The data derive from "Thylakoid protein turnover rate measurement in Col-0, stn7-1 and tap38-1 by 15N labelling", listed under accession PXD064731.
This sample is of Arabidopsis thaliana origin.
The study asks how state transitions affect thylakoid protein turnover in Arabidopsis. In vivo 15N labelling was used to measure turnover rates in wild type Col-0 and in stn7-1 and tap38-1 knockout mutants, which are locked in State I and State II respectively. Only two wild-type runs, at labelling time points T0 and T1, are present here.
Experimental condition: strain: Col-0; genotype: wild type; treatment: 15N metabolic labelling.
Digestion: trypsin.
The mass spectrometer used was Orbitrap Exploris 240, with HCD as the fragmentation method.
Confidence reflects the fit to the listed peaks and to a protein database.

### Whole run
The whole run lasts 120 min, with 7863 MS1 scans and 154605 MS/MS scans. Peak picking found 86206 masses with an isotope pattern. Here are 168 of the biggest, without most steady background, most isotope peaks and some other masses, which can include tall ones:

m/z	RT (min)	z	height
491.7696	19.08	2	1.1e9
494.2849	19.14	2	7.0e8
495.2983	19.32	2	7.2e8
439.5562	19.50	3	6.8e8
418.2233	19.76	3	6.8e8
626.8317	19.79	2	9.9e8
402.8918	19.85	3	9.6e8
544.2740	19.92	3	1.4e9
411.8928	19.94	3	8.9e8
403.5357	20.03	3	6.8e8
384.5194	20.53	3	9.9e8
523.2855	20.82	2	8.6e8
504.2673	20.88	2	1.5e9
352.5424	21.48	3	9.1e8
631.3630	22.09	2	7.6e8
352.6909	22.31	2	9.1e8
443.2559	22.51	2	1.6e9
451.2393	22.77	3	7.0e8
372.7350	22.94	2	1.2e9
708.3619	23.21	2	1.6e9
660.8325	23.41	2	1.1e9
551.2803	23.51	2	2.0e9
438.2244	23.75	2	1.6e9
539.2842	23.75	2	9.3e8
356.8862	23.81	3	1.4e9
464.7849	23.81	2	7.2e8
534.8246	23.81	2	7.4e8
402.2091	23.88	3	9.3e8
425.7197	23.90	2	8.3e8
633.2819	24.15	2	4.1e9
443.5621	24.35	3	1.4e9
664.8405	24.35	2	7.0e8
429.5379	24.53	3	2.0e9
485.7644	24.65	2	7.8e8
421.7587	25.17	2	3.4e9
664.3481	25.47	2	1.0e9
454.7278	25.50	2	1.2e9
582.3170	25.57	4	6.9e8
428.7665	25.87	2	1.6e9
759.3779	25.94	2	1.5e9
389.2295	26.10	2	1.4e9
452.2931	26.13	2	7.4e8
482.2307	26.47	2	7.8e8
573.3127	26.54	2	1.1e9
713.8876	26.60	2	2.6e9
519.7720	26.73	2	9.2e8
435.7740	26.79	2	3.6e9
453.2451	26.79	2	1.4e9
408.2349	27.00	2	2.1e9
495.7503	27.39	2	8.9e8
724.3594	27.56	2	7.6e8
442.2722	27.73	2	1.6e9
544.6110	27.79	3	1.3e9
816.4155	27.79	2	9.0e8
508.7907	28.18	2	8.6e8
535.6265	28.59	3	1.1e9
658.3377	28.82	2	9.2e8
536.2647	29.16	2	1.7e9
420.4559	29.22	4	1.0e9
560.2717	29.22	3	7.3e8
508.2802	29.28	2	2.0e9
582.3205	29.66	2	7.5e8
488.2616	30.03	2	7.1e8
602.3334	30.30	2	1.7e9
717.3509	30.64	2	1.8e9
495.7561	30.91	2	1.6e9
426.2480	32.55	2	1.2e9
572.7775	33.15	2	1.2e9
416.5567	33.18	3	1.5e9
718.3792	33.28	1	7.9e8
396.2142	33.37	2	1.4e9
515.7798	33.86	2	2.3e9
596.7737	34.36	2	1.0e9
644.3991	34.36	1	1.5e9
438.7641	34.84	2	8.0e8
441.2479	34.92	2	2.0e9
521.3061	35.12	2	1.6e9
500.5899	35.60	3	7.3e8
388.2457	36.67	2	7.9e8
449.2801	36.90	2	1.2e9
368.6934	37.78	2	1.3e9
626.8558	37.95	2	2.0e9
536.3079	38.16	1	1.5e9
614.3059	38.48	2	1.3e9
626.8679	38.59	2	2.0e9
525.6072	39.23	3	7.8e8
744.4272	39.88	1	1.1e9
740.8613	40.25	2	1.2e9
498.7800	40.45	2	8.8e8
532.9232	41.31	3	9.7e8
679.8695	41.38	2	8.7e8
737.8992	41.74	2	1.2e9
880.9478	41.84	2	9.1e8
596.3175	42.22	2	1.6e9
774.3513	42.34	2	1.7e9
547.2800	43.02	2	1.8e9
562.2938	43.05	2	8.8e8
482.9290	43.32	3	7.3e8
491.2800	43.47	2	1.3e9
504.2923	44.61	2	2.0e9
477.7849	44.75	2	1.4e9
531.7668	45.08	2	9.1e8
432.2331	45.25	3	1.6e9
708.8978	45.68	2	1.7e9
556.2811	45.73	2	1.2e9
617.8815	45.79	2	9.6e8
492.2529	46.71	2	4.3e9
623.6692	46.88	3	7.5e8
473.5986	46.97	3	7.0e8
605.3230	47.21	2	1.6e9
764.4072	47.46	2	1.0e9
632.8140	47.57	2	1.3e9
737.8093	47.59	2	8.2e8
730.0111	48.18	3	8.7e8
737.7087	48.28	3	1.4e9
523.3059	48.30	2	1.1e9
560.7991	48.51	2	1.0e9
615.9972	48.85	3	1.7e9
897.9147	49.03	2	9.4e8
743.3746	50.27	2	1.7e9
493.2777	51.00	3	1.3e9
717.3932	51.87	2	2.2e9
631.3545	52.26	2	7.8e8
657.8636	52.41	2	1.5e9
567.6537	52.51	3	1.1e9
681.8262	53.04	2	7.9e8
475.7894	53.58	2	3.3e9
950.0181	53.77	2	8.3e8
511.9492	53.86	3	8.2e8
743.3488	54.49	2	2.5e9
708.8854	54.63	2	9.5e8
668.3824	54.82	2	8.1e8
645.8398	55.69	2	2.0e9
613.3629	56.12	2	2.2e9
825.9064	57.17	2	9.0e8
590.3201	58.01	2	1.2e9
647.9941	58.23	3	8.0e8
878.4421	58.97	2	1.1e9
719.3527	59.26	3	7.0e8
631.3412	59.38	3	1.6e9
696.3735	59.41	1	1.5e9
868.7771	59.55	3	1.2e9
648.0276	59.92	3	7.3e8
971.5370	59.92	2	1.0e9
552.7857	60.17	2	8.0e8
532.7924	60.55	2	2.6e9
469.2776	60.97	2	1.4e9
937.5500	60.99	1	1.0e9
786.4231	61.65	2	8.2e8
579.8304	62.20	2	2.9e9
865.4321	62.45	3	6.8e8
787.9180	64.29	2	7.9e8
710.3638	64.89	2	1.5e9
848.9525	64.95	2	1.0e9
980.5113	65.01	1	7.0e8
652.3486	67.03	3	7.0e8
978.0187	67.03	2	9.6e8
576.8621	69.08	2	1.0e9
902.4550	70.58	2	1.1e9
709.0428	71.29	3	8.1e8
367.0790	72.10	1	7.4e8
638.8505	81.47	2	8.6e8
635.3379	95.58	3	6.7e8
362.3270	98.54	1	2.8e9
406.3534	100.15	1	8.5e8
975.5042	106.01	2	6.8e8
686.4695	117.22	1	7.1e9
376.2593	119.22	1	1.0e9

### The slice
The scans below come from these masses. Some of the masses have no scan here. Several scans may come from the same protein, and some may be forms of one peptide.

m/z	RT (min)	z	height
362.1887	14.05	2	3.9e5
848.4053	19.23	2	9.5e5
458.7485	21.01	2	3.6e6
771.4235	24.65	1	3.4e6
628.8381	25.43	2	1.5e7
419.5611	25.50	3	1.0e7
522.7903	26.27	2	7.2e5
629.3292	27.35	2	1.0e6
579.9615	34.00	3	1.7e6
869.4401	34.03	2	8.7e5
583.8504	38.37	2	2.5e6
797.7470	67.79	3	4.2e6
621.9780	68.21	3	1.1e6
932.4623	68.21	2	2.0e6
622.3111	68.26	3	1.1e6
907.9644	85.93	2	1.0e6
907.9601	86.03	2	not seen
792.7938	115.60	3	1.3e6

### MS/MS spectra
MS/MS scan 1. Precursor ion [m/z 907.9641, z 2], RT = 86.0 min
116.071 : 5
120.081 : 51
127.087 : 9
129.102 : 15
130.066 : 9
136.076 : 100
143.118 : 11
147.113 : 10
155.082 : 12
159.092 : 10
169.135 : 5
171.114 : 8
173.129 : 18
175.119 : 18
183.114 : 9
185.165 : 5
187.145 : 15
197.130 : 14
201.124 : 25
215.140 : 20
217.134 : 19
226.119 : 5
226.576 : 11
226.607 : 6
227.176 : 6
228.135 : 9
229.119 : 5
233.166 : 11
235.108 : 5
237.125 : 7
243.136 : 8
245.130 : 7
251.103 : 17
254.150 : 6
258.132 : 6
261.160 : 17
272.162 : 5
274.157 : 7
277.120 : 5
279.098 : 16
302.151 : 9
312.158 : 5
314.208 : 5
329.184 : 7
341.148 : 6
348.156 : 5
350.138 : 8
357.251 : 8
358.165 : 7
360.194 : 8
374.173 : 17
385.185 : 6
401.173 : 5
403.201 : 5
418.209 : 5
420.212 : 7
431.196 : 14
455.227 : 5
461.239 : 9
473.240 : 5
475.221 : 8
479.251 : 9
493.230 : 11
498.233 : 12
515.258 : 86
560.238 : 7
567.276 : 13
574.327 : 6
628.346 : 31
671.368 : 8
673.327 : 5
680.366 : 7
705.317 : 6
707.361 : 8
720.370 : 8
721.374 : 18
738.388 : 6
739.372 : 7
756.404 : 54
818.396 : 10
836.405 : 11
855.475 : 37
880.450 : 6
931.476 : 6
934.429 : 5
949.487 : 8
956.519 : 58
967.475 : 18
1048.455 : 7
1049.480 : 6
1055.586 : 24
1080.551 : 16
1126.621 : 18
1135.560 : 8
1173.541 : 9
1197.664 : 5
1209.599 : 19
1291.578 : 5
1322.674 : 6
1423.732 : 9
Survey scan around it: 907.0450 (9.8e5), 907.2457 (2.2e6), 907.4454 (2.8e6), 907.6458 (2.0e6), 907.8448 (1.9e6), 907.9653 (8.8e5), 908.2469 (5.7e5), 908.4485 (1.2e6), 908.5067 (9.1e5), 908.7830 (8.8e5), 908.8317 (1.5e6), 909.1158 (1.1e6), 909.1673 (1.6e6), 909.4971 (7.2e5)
What each peak is: y(1) (147.113) | y(4) (420.212) | y(5) (567.276) | y(6) (680.366) | y(8) (880.450) | y(9) (967.475) | y(10) (1080.551) | y(11) (1209.599) | y(12) (1322.674) | y(13) (1423.732) | b(2) (279.098) | b(4) (493.230) | b(10) (1135.560) | y(1)-H2O (129.102) | b(3)-H2O (374.173) | b(4)-H2O (475.221) | a(2) (251.103) | int. EAIF (461.239) | F immonium (120.081) | Y immonium (136.076)
Leading candidate: YDITLELSEAIFGSEK, very strong

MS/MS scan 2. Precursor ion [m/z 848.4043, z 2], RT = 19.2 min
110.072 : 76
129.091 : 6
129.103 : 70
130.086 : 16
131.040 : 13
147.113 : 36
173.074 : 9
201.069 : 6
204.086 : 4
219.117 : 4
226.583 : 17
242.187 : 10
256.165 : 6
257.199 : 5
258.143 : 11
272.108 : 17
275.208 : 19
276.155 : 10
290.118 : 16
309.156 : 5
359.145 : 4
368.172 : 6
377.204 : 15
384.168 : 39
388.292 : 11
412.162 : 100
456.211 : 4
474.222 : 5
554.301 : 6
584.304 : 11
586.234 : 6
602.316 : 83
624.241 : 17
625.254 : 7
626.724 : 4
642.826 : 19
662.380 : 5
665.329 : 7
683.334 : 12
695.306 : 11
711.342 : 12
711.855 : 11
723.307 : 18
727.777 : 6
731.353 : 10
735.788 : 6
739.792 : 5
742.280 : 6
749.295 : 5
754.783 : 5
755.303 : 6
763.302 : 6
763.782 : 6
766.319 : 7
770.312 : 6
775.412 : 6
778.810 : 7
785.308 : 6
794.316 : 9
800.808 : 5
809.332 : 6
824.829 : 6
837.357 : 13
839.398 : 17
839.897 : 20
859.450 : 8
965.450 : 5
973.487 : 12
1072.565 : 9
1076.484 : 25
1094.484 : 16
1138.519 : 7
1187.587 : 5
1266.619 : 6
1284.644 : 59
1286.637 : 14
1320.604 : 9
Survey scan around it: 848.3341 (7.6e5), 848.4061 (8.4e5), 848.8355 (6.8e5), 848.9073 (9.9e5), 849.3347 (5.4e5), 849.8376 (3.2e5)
What each peak is: y(1) (147.113) | y(2) (276.155) | y(3) (377.204) | y(6) (602.316) | y(7) (731.353) | y(8) (859.450) | y(9) (973.487) | y(10) (1072.565) | y(11) (1187.587) | y(12) (1284.644) | y(12)²⁺ (642.826) | b(3) (412.162) | b(5) (624.241) | b(6) (723.307) | b(7) (837.357) | b(8) (965.450) | b(9) (1094.484) | y(1)-H2O (129.103) | y(1)-NH3 (130.086) | y(2)-H2O (258.143) | y(6)-H2O (584.304) | y(12)-H2O (1266.619) | b(8)-H2O²⁺ (474.222) | b(9)-H2O (1076.484) | a(3) (384.168) | prec-H2O²⁺ (839.398) | prec-NH3²⁺ (839.897) | int. PGATE (456.211) | int. PDVNKE (683.334) | H immonium (110.072)
Leading candidate: (pyro)-QYHPDVNKEPGATEK, very strong

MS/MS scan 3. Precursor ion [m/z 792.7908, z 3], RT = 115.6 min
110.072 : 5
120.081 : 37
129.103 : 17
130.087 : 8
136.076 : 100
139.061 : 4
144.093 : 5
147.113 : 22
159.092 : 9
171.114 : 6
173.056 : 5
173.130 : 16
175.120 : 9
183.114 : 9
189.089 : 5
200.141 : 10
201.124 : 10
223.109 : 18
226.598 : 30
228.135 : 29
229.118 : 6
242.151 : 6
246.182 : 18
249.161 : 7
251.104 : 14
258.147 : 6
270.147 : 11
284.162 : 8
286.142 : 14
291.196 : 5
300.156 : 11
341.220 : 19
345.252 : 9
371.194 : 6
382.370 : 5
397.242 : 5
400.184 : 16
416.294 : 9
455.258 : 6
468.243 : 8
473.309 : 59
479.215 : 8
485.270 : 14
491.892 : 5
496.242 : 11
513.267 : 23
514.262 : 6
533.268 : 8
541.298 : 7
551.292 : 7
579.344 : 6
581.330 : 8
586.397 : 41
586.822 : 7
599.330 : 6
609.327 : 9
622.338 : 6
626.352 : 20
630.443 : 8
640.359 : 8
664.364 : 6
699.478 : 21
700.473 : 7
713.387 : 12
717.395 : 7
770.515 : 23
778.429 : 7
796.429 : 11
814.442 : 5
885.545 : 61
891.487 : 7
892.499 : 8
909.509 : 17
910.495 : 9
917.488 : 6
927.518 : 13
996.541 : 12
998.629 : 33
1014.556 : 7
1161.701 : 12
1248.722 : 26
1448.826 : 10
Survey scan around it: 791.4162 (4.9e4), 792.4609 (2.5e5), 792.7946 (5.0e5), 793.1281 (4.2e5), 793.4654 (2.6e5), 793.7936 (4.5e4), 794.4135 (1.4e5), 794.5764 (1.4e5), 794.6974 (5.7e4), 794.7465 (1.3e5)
What each peak is: y(1) (147.113) | y(2) (246.182) | y(3) (345.252) | y(3)²⁺ (173.130) | y(4) (416.294) | y(5) (473.309) | y(6) (586.397) | y(7) (699.478) | y(8) (770.515) | y(9) (885.545) | y(10) (998.629) | y(11) (1161.701) | y(12) (1248.722) | y(14) (1448.826) | b(2) (173.056) | b(3) (286.142) | b(4) (400.184) | b(5) (513.267) | b(6) (626.352) | b(7) (713.387) | b(8) (814.442) | b(9) (927.518) | b(10) (1014.556) | y(1)-H2O (129.103) | y(1)-NH3 (130.087) | b(5)-NH3 (496.242) | b(6)-NH3 (609.327) | b(8)-H2O (796.429) | b(9)-H2O (909.509) | b(9)-NH3 (910.495) | b(10)-H2O (996.541) | a(3) (258.147) | a(5) (485.270) | int. GI (171.114) | int. LS-H2O (183.114) | int. ST (189.089) | int. IN-CO (200.141) | int. LS (201.124) | int. SY-CO (223.109) | int. IN (228.135) | int. LD (229.118) | int. LGA (242.151) | int. SY (251.104) | int. LDA (300.156) | int. INL (341.220) | int. SYLD (479.215) | Y immonium (136.076)
Leading candidate: DGINLLSTLSISYLDAILGAVVK via the M+1 peak, very strong

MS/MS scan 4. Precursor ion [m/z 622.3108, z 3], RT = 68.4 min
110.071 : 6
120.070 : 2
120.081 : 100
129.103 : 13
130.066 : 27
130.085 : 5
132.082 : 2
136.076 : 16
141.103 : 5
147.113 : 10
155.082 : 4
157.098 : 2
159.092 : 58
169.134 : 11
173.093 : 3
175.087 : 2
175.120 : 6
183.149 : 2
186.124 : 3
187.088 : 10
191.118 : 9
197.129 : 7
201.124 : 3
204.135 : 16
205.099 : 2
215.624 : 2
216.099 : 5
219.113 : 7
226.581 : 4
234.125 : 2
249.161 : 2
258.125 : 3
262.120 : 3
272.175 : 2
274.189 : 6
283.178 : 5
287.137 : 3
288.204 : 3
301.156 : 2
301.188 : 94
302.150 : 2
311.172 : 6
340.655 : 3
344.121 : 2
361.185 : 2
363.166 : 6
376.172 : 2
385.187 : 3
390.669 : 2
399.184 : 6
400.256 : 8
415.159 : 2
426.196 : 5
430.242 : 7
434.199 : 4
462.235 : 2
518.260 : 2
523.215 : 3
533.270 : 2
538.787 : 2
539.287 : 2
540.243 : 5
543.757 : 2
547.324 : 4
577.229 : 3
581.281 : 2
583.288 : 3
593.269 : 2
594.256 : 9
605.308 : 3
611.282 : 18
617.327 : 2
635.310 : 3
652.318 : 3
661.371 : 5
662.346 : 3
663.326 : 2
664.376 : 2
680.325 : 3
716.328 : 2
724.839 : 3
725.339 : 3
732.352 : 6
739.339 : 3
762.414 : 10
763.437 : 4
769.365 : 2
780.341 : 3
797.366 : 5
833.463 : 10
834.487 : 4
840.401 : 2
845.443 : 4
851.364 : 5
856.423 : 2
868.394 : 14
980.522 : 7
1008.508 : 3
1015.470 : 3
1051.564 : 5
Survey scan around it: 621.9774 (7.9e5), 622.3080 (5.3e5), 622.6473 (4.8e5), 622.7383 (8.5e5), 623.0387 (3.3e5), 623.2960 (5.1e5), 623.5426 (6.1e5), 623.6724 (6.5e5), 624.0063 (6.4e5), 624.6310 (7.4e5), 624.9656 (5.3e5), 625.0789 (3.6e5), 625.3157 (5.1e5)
What each peak is: y(1) (175.120) | y(2) (274.189) | y(4) (518.260) | y(5) (617.327) | y(6) (732.352) | y(7) (845.443) | y(8) (1008.508) | b(9) (856.423) | b(8)-H2O (739.339) | Y immonium (136.076)
Leading candidate: GGPPGDLYVYLDVEDVR via the M+1 peak, moderate

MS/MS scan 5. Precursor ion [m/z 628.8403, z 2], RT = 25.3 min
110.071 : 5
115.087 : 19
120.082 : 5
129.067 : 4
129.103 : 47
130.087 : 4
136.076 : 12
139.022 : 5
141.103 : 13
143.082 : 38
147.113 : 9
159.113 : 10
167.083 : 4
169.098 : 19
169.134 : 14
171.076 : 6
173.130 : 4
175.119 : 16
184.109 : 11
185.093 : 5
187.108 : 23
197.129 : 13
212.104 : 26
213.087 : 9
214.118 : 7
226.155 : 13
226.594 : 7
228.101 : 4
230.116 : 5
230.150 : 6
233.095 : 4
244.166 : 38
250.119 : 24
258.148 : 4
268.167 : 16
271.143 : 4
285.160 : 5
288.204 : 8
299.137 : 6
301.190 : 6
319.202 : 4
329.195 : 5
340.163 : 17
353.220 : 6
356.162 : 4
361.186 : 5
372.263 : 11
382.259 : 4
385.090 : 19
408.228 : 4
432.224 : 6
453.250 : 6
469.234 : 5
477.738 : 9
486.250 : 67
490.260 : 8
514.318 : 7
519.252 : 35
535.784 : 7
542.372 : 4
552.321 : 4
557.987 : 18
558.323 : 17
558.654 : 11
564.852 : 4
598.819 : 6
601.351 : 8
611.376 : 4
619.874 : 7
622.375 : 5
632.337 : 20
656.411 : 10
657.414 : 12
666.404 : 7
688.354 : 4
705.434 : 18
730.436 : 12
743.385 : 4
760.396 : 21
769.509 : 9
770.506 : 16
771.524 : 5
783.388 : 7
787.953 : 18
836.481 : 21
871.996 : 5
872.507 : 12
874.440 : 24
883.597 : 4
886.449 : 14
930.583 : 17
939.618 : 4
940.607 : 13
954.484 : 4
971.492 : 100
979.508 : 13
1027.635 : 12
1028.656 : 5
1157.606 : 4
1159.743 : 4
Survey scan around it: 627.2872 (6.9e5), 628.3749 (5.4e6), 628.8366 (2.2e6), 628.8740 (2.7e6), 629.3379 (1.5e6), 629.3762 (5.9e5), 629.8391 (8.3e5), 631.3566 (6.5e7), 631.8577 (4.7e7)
What each peak is: y(1) (175.119) | y(3) (361.186) | y(4) (432.224) | y(5) (519.252) | y(6) (632.337) | y(7) (760.396) | y(8) (874.440) | y(9) (971.492) | y(9)²⁺ (486.250) | y(10)²⁺ (535.784) | b(2) (187.108) | y(9)-NH3²⁺ (477.738) | b(2)-H2O (169.098) | b(3)-H2O (268.167) | a(2) (159.113) | int. PNQ (340.163) | int. PNQI (453.250)
Leading candidate: VSVPNQISAGER, very strong

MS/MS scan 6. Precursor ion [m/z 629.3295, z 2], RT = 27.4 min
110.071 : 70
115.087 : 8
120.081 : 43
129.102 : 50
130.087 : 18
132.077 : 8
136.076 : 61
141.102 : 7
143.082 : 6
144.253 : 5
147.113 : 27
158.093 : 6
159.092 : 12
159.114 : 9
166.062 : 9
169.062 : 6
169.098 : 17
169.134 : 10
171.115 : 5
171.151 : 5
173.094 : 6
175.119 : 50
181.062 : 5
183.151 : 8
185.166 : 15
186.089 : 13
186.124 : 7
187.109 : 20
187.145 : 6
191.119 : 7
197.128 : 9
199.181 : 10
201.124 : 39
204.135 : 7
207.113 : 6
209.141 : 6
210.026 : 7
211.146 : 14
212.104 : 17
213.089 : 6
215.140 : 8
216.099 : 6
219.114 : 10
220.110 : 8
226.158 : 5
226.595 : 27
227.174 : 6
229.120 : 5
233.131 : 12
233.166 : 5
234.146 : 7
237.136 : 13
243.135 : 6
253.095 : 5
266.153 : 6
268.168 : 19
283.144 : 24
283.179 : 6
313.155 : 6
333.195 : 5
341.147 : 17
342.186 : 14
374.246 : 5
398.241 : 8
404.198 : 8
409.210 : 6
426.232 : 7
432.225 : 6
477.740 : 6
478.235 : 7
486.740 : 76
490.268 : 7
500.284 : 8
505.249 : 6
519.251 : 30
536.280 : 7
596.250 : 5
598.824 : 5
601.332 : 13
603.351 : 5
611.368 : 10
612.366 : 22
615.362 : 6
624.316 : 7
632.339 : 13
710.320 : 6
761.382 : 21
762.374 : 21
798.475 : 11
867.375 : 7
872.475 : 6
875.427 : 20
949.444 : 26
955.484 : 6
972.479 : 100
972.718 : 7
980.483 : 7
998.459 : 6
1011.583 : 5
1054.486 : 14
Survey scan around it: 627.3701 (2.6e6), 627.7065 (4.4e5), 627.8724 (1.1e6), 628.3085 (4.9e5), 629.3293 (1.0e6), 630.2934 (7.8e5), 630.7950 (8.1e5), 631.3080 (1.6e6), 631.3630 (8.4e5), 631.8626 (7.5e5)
Compared with scan 5, the neutral mass is about 0.98 Da heavier. The peaks in common include that scan's b(2), y(1), y(4), y(5) and y(6). Shifted by that mass, divided by the ion's charge: scan 5's y(7) to 761.382, y(8) to 875.427, y(9) to 972.479, y(9)²⁺ to 486.740, y(10)²⁺ to 536.280.
What each peak is: y(1) (175.119) | y(4) (432.225) | y(5) (519.251) | y(6) (632.339) | y(7) (761.382) | y(8) (875.427) | y(9) (972.479) | y(9)²⁺ (486.740) | y(10)²⁺ (536.280) | b(2) (187.109) | y(1)-NH3 (158.093) | y(9)-H2O²⁺ (477.740) | y(9)-NH3²⁺ (478.235) | b(2)-H2O (169.098) | b(3)-H2O (268.168) | a(2) (159.114) | int. SAG (216.099) | int. PNQ(deam) (341.147)
Leading candidate: VSVPNQ(deam)ISAGER, strong

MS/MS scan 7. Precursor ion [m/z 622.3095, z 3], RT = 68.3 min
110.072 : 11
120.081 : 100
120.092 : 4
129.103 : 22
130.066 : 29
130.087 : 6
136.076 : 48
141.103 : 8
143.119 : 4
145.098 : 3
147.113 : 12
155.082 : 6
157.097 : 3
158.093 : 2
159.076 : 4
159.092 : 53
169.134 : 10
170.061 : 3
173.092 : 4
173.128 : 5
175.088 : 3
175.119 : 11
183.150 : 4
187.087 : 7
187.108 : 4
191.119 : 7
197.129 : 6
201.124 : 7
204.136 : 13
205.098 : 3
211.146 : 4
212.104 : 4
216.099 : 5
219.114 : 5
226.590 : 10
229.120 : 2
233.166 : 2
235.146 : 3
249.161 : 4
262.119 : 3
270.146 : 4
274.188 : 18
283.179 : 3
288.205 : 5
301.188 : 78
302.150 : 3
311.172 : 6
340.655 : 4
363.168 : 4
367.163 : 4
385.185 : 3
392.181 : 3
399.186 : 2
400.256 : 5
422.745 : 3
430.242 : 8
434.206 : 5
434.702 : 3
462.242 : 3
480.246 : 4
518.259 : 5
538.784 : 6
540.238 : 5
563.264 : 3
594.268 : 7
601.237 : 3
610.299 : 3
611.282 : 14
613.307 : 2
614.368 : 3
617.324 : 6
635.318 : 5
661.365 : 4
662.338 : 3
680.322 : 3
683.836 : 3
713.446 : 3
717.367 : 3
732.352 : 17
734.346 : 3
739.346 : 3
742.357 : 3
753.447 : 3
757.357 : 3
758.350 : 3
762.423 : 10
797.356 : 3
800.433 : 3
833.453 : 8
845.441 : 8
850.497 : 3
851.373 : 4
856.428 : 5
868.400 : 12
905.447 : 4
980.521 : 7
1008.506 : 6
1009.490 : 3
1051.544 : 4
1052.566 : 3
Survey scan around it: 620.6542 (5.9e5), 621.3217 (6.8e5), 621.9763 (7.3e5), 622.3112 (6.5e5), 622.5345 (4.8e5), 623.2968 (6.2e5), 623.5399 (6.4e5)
What each peak is: y(1) (175.119) | y(2) (274.188) | y(4) (518.259) | y(5) (617.324) | y(6) (732.352) | y(7) (845.441) | y(8) (1008.506) | b(3) (212.104) | b(8) (757.357) | b(9) (856.428) | y(1)-NH3 (158.093) | b(8)-H2O (739.346) | Y immonium (136.076)
Leading candidate: GGPPGDLYVYLDVEDVR via the M+1 peak, strong

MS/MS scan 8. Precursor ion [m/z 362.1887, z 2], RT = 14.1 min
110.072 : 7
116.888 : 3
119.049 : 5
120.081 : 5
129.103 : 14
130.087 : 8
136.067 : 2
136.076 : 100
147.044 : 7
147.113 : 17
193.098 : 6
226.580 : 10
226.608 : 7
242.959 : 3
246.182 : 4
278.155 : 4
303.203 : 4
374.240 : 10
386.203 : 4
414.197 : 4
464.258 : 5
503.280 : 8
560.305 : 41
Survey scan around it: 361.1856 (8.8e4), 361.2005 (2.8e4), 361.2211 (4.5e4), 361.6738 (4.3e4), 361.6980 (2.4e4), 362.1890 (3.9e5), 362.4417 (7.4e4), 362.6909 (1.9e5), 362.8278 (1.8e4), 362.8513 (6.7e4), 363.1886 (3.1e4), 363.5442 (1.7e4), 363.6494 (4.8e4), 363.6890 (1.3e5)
What each peak is: y(1) (147.113) | y(2) (246.182) | y(3) (303.203) | y(4) (374.240) | y(5) (503.280) | y(6) (560.305) | y(1)-H2O (129.103) | y(1)-NH3 (130.087) | a(2) (193.098) | Y immonium (136.076)
Leading candidate: YGEAGVK, very strong

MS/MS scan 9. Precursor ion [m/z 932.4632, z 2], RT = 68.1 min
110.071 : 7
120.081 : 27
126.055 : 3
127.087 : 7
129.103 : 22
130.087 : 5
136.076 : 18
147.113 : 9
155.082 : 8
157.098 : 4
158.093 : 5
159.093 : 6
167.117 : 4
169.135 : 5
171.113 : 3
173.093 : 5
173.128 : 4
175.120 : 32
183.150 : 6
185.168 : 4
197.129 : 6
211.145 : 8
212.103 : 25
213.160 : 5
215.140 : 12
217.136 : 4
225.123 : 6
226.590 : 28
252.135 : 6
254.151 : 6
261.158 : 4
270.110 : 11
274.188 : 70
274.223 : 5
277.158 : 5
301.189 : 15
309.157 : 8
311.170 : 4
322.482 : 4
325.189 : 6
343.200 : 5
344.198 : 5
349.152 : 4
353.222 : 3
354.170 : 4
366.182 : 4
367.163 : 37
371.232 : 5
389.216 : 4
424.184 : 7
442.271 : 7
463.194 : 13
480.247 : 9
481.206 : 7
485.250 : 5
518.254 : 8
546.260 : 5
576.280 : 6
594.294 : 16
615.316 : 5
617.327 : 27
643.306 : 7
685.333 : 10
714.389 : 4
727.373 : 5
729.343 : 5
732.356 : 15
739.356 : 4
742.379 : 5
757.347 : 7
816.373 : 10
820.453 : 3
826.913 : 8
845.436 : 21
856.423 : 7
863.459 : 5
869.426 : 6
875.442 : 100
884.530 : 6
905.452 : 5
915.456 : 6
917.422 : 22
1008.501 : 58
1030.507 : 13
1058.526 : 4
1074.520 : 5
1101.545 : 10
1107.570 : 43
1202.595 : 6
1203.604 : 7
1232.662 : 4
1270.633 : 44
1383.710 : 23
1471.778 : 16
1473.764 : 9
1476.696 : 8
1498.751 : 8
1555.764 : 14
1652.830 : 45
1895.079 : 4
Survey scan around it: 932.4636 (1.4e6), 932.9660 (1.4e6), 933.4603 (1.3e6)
What each peak is: y(1) (175.120) | y(2) (274.188) | y(3) (389.216) | y(4) (518.254) | y(5) (617.327) | y(6) (732.356) | y(7) (845.436) | y(8) (1008.501) | y(9) (1107.570) | y(10) (1270.633) | y(11) (1383.710) | y(12) (1498.751) | y(13) (1555.764) | y(14) (1652.830) | y(14)²⁺ (826.913) | y(15)²⁺ (875.442) | b(3) (212.103) | b(4) (309.157) | b(5) (366.182) | b(6) (481.206) | b(7) (594.294) | b(8) (757.347) | b(9) (856.423) | y(1)-NH3 (158.093) | b(6)-H2O (463.194) | b(7)-H2O (576.280) | int. GP-CO (127.087) | int. GP (155.082) | int. GPP (252.135) | int. PGD (270.110) | int. PPGD (367.163) | int. PPGDL (480.247) | int. PGDLY (546.260) | int. PPGDLY (643.306) | Y immonium (136.076)
Leading candidate: GGPPGDLYVYLDVEDVR, very strong

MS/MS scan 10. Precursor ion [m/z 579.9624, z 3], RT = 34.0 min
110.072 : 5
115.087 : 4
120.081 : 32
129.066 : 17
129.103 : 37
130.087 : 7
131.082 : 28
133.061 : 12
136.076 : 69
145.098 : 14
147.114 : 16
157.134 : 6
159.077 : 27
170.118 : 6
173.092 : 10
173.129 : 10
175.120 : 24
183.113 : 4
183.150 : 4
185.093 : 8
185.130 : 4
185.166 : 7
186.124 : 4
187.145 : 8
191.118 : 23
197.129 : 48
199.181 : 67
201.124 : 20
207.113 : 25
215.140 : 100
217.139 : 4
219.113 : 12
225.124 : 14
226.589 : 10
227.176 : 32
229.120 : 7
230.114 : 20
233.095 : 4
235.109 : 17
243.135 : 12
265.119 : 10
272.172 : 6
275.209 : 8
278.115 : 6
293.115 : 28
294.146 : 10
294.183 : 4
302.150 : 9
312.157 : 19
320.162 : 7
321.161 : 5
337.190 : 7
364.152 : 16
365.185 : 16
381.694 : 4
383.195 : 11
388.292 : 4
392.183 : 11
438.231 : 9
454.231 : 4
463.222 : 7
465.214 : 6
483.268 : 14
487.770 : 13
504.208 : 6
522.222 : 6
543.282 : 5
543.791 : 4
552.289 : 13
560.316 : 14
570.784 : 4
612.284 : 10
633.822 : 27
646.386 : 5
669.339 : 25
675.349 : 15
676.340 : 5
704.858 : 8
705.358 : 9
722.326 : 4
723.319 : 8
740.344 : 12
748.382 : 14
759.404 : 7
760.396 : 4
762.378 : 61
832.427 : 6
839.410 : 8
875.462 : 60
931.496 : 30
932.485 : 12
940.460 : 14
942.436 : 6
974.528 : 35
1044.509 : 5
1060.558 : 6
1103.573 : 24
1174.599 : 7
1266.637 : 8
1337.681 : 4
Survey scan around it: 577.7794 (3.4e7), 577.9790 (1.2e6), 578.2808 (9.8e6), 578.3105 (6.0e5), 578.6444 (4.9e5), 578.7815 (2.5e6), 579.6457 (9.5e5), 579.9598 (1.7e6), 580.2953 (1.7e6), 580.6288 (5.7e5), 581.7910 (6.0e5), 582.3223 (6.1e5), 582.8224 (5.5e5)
What each peak is: y(1) (175.120) | y(4) (560.316) | y(5) (675.349) | y(6) (762.378) | y(6)²⁺ (381.694) | y(7) (875.462) | y(7)²⁺ (438.231) | y(8) (974.528) | y(8)²⁺ (487.770) | y(9) (1103.573) | y(9)²⁺ (552.289) | y(10) (1266.637) | y(10)²⁺ (633.822) | y(11) (1337.681) | y(11)²⁺ (669.339) | y(12)²⁺ (704.858) | y(13)²⁺ (748.382) | b(2) (243.135) | y(4)-NH3 (543.282) | b(2)-H2O (225.124) | b(3)-H2O (312.157) | b(4)-H2O (383.195) | b(5)-H2O (454.231) | a(2) (215.140) | int. SAA (230.114) | int. AYE (364.152) | int. YEV (392.183) | int. AYEV (463.222) | Y immonium (136.076) | y(12)²⁺ isotope (705.358)
Leading candidate: EISAAYEVLSDEQKR, very strong

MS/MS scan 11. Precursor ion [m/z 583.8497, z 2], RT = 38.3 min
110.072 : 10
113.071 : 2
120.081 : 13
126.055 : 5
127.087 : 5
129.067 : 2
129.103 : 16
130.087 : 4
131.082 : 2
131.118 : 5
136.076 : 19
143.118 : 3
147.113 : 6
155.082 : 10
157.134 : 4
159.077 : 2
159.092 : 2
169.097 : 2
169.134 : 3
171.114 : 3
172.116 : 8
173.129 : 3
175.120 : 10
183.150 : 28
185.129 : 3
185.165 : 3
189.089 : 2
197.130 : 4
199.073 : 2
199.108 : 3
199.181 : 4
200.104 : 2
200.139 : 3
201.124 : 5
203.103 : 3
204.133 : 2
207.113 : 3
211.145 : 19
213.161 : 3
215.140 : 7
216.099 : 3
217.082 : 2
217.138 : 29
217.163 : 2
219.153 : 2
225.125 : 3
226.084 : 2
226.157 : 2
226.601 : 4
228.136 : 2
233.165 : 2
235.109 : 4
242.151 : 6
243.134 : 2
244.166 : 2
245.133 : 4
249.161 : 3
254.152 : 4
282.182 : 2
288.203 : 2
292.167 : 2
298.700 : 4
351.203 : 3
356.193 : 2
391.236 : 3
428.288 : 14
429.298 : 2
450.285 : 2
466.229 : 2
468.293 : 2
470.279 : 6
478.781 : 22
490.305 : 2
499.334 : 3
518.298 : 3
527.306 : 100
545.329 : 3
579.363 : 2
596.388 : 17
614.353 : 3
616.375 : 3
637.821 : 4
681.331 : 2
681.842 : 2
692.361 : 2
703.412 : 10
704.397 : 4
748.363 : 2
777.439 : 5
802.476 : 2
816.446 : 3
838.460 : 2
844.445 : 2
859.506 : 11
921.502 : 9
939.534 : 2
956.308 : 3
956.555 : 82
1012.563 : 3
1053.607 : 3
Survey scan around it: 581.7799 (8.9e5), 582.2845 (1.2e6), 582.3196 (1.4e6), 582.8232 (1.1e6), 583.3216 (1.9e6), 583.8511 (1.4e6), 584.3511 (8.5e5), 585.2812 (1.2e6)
What each peak is: y(1) (175.120) | y(2) (288.203) | y(6) (616.375) | y(7) (703.412) | y(8) (802.476) | y(9) (859.506) | y(10) (956.555) | y(10)²⁺ (478.781) | y(11) (1053.607) | y(11)²⁺ (527.306) | b(2) (211.145) | y(10)-NH3 (939.534) | y(11)-H2O²⁺ (518.298) | a(2) (183.150) | int. PG-CO (127.087) | int. AG (129.067) | int. SA-CO (131.082) | int. PG (155.082) | int. SA (159.077) | int. SI-CO (173.129) | int. SI (201.124) | int. SAG (216.099) | int. PGV (254.152) | int. PPGV (351.203)
Leading candidate: IPPGVSAGSILR, very strong

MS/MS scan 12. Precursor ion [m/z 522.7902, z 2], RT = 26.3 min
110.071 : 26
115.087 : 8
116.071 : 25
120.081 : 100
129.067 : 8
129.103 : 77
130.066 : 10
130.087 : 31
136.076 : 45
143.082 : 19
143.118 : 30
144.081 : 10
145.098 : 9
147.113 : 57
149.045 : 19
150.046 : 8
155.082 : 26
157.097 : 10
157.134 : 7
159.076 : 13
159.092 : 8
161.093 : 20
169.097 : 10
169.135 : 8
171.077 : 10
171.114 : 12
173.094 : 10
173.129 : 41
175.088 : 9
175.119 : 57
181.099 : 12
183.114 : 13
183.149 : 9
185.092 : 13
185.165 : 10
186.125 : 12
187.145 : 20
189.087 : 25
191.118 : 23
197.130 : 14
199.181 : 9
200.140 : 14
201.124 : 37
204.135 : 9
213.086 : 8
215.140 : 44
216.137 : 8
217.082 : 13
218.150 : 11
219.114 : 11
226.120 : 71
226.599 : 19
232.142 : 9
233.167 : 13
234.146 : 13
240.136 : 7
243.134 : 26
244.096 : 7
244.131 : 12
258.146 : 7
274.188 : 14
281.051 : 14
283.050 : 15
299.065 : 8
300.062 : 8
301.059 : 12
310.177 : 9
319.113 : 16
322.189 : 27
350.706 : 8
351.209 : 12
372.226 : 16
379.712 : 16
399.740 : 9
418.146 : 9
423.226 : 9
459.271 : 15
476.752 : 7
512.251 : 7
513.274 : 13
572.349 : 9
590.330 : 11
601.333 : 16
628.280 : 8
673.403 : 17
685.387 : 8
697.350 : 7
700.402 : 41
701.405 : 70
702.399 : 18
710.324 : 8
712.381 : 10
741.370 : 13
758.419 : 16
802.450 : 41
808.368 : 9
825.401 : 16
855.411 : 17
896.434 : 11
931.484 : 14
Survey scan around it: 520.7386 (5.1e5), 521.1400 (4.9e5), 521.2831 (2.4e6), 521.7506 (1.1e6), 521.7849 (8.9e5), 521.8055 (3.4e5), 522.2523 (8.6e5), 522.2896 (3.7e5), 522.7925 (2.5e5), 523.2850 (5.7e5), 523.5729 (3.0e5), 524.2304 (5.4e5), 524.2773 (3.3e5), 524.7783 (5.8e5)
What each peak is: y(1) (175.119) | y(4) (459.271) | y(5) (572.349) | y(6) (673.403) | y(7) (802.450) | y(8) (931.484) | b(2) (243.134) | a(2) (215.140)
Leading candidate: IEETIGNIR, strong

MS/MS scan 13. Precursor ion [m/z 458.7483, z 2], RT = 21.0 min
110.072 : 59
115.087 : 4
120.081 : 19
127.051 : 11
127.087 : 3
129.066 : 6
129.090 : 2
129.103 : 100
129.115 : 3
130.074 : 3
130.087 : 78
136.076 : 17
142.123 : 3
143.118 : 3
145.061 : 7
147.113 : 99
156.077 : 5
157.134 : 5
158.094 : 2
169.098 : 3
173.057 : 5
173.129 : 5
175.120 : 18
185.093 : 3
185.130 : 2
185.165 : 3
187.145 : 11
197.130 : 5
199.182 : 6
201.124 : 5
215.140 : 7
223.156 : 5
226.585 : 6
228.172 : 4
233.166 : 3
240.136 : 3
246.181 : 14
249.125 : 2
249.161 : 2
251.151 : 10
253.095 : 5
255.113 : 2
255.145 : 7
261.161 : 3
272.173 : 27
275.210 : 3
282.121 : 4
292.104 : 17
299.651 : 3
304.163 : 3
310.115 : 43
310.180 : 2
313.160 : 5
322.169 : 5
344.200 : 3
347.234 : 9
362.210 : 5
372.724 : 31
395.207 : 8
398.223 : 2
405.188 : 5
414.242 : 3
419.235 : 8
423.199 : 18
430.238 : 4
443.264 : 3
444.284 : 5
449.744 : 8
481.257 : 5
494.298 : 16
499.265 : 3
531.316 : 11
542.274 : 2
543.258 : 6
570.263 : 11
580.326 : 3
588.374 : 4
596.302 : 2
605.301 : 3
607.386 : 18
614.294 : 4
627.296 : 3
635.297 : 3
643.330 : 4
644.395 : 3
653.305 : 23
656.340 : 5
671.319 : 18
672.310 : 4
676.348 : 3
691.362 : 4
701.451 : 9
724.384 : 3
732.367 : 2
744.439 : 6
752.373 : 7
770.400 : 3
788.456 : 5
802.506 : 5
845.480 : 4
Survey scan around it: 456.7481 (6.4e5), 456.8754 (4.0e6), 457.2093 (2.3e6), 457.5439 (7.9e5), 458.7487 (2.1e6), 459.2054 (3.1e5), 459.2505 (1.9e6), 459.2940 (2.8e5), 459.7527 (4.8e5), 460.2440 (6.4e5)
What each peak is: y(1) (147.113) | y(2) (246.181) | y(3) (347.234) | y(4) (494.298) | y(5) (607.386) | y(6) (744.439) | y(6)²⁺ (372.724) | y(7)²⁺ (430.238) | b(2) (173.057) | b(3) (310.115) | b(4) (423.199) | b(5) (570.263) | b(6) (671.319) | y(1)-H2O (129.103) | y(1)-NH3 (130.087) | y(2)-H2O (228.172) | b(3)-H2O (292.104) | b(4)-H2O (405.188) | b(6)-H2O (653.305) | b(7)-H2O (752.373) | a(2) (145.061) | a(3) (282.121) | a(4) (395.207) | a(5) (542.274) | prec-H2O²⁺ (449.744) | int. TV-CO (173.129) | int. TV (201.124) | int. HL-CO (223.156) | int. LF-CO (233.166) | int. FT (249.125) | int. HL (251.151) | int. DH (253.095) | int. LF (261.161) | int. LFT-H2O (344.200) | int. LFT (362.210) | int. HLF (398.223) | int. HLFT (499.265) | H immonium (110.072) | F immonium (120.081)
Leading candidate: GDHLFTVK, very strong

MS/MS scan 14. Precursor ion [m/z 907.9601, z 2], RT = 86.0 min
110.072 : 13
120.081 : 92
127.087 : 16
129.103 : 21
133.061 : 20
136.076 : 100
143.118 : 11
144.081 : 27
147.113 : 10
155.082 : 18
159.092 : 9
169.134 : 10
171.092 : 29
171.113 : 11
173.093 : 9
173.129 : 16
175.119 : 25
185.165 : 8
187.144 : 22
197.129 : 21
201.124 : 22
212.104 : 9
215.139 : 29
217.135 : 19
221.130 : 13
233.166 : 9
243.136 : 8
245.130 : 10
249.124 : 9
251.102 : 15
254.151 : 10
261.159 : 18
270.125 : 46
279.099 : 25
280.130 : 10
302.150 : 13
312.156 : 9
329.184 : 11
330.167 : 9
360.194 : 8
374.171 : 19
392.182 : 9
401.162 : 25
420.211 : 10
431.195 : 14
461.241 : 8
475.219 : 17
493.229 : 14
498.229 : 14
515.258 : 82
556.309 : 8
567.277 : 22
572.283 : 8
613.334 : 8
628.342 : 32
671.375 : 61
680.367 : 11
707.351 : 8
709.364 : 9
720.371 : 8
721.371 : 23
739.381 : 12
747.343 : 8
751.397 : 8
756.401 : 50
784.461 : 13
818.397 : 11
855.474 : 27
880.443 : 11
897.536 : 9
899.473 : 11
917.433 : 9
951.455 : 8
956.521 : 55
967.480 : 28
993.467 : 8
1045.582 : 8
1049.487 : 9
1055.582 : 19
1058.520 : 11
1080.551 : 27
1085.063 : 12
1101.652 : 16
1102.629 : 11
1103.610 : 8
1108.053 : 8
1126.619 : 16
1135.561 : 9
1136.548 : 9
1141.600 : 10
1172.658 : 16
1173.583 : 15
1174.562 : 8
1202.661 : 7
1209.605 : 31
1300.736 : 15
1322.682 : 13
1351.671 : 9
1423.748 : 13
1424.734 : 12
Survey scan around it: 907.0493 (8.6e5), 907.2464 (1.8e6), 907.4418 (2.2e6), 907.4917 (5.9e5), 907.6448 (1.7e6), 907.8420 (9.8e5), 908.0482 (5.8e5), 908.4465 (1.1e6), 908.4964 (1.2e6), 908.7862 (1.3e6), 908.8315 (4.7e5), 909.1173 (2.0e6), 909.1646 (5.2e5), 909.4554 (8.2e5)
Same precursor as scan 1 and at about the same time. Recurring here: scan 1's y(5), y(6), y(8), y(9), y(10), y(11), y(12) and y(13).
What each peak is: y(1) (147.113) | y(4) (420.211) | y(5) (567.277) | y(6) (680.367) | y(7) (751.397) | y(8) (880.443) | y(9) (967.480) | y(10) (1080.551) | y(11) (1209.605) | y(12) (1322.682) | y(13) (1423.748) | b(2) (279.099) | b(3) (392.182) | b(4) (493.229) | b(10) (1135.561) | y(1)-H2O (129.103) | b(3)-H2O (374.171) | b(4)-H2O (475.219) | a(2) (251.102) | int. DIT-H2O (312.156) | int. DIT (330.167) | int. EAIF (461.241) | F immonium (120.081) | Y immonium (136.076)
Leading candidate: YDITLELSEAIFGSEK, very strong

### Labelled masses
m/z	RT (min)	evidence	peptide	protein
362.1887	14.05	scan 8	YGEAGVK	Uncharacterized protein (A0A654EVN8)
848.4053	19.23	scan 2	(pyro)-QYHPDVNKEPGATEK	Uncharacterized protein (A0A654EVN8)
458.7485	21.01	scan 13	GDHLFTVK	Uncharacterized protein (A0A654EVN8)
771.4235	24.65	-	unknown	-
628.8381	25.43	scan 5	VSVPNQISAGER	Uncharacterized protein (A0A654EVN8)
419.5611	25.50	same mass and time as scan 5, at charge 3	VSVPNQISAGER	Uncharacterized protein (A0A654EVN8)
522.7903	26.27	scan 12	IEETIGNIR	GDPDL1
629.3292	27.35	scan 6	VSVPNQ(deam)ISAGER	Uncharacterized protein (A0A654EVN8)
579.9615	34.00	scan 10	EISAAYEVLSDEQKR	Uncharacterized protein (A0A654EVN8)
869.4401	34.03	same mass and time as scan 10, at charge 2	EISAAYEVLSDEQKR	Uncharacterized protein (A0A654EVN8)
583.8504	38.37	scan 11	IPPGVSAGSILR	Uncharacterized protein (A0A654EVN8)
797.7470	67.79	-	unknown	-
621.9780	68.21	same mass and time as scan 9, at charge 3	GGPPGDLYVYLDVEDVR	Uncharacterized protein (A0A654EVN8)
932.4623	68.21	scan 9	GGPPGDLYVYLDVEDVR	Uncharacterized protein (A0A654EVN8)
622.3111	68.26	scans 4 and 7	GGPPGDLYVYLDVEDVR via the M+1 peak	Uncharacterized protein (A0A654EVN8)
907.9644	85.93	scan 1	YDITLELSEAIFGSEK	Uncharacterized protein (A0A654EVN8)
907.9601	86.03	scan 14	YDITLELSEAIFGSEK	Uncharacterized protein (A0A654EVN8)
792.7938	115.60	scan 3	DGINLLSTLSISYLDAILGAVVK via the M+1 peak	Uncharacterized protein (A0A654EVN8)

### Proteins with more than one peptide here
- Scans 1, 2, 3, 5, 6, 7, 8, 9, 10, 11, 13 and 14: 9 peptides of Uncharacterized protein (At1g80030, A0A654EVN8). These scans cover residues 101-115, 118-132, 138-144, 197-212, 298-309, 320-336, 341-363 and 402-421 of its 500 residues. Scan 4 may belong here too.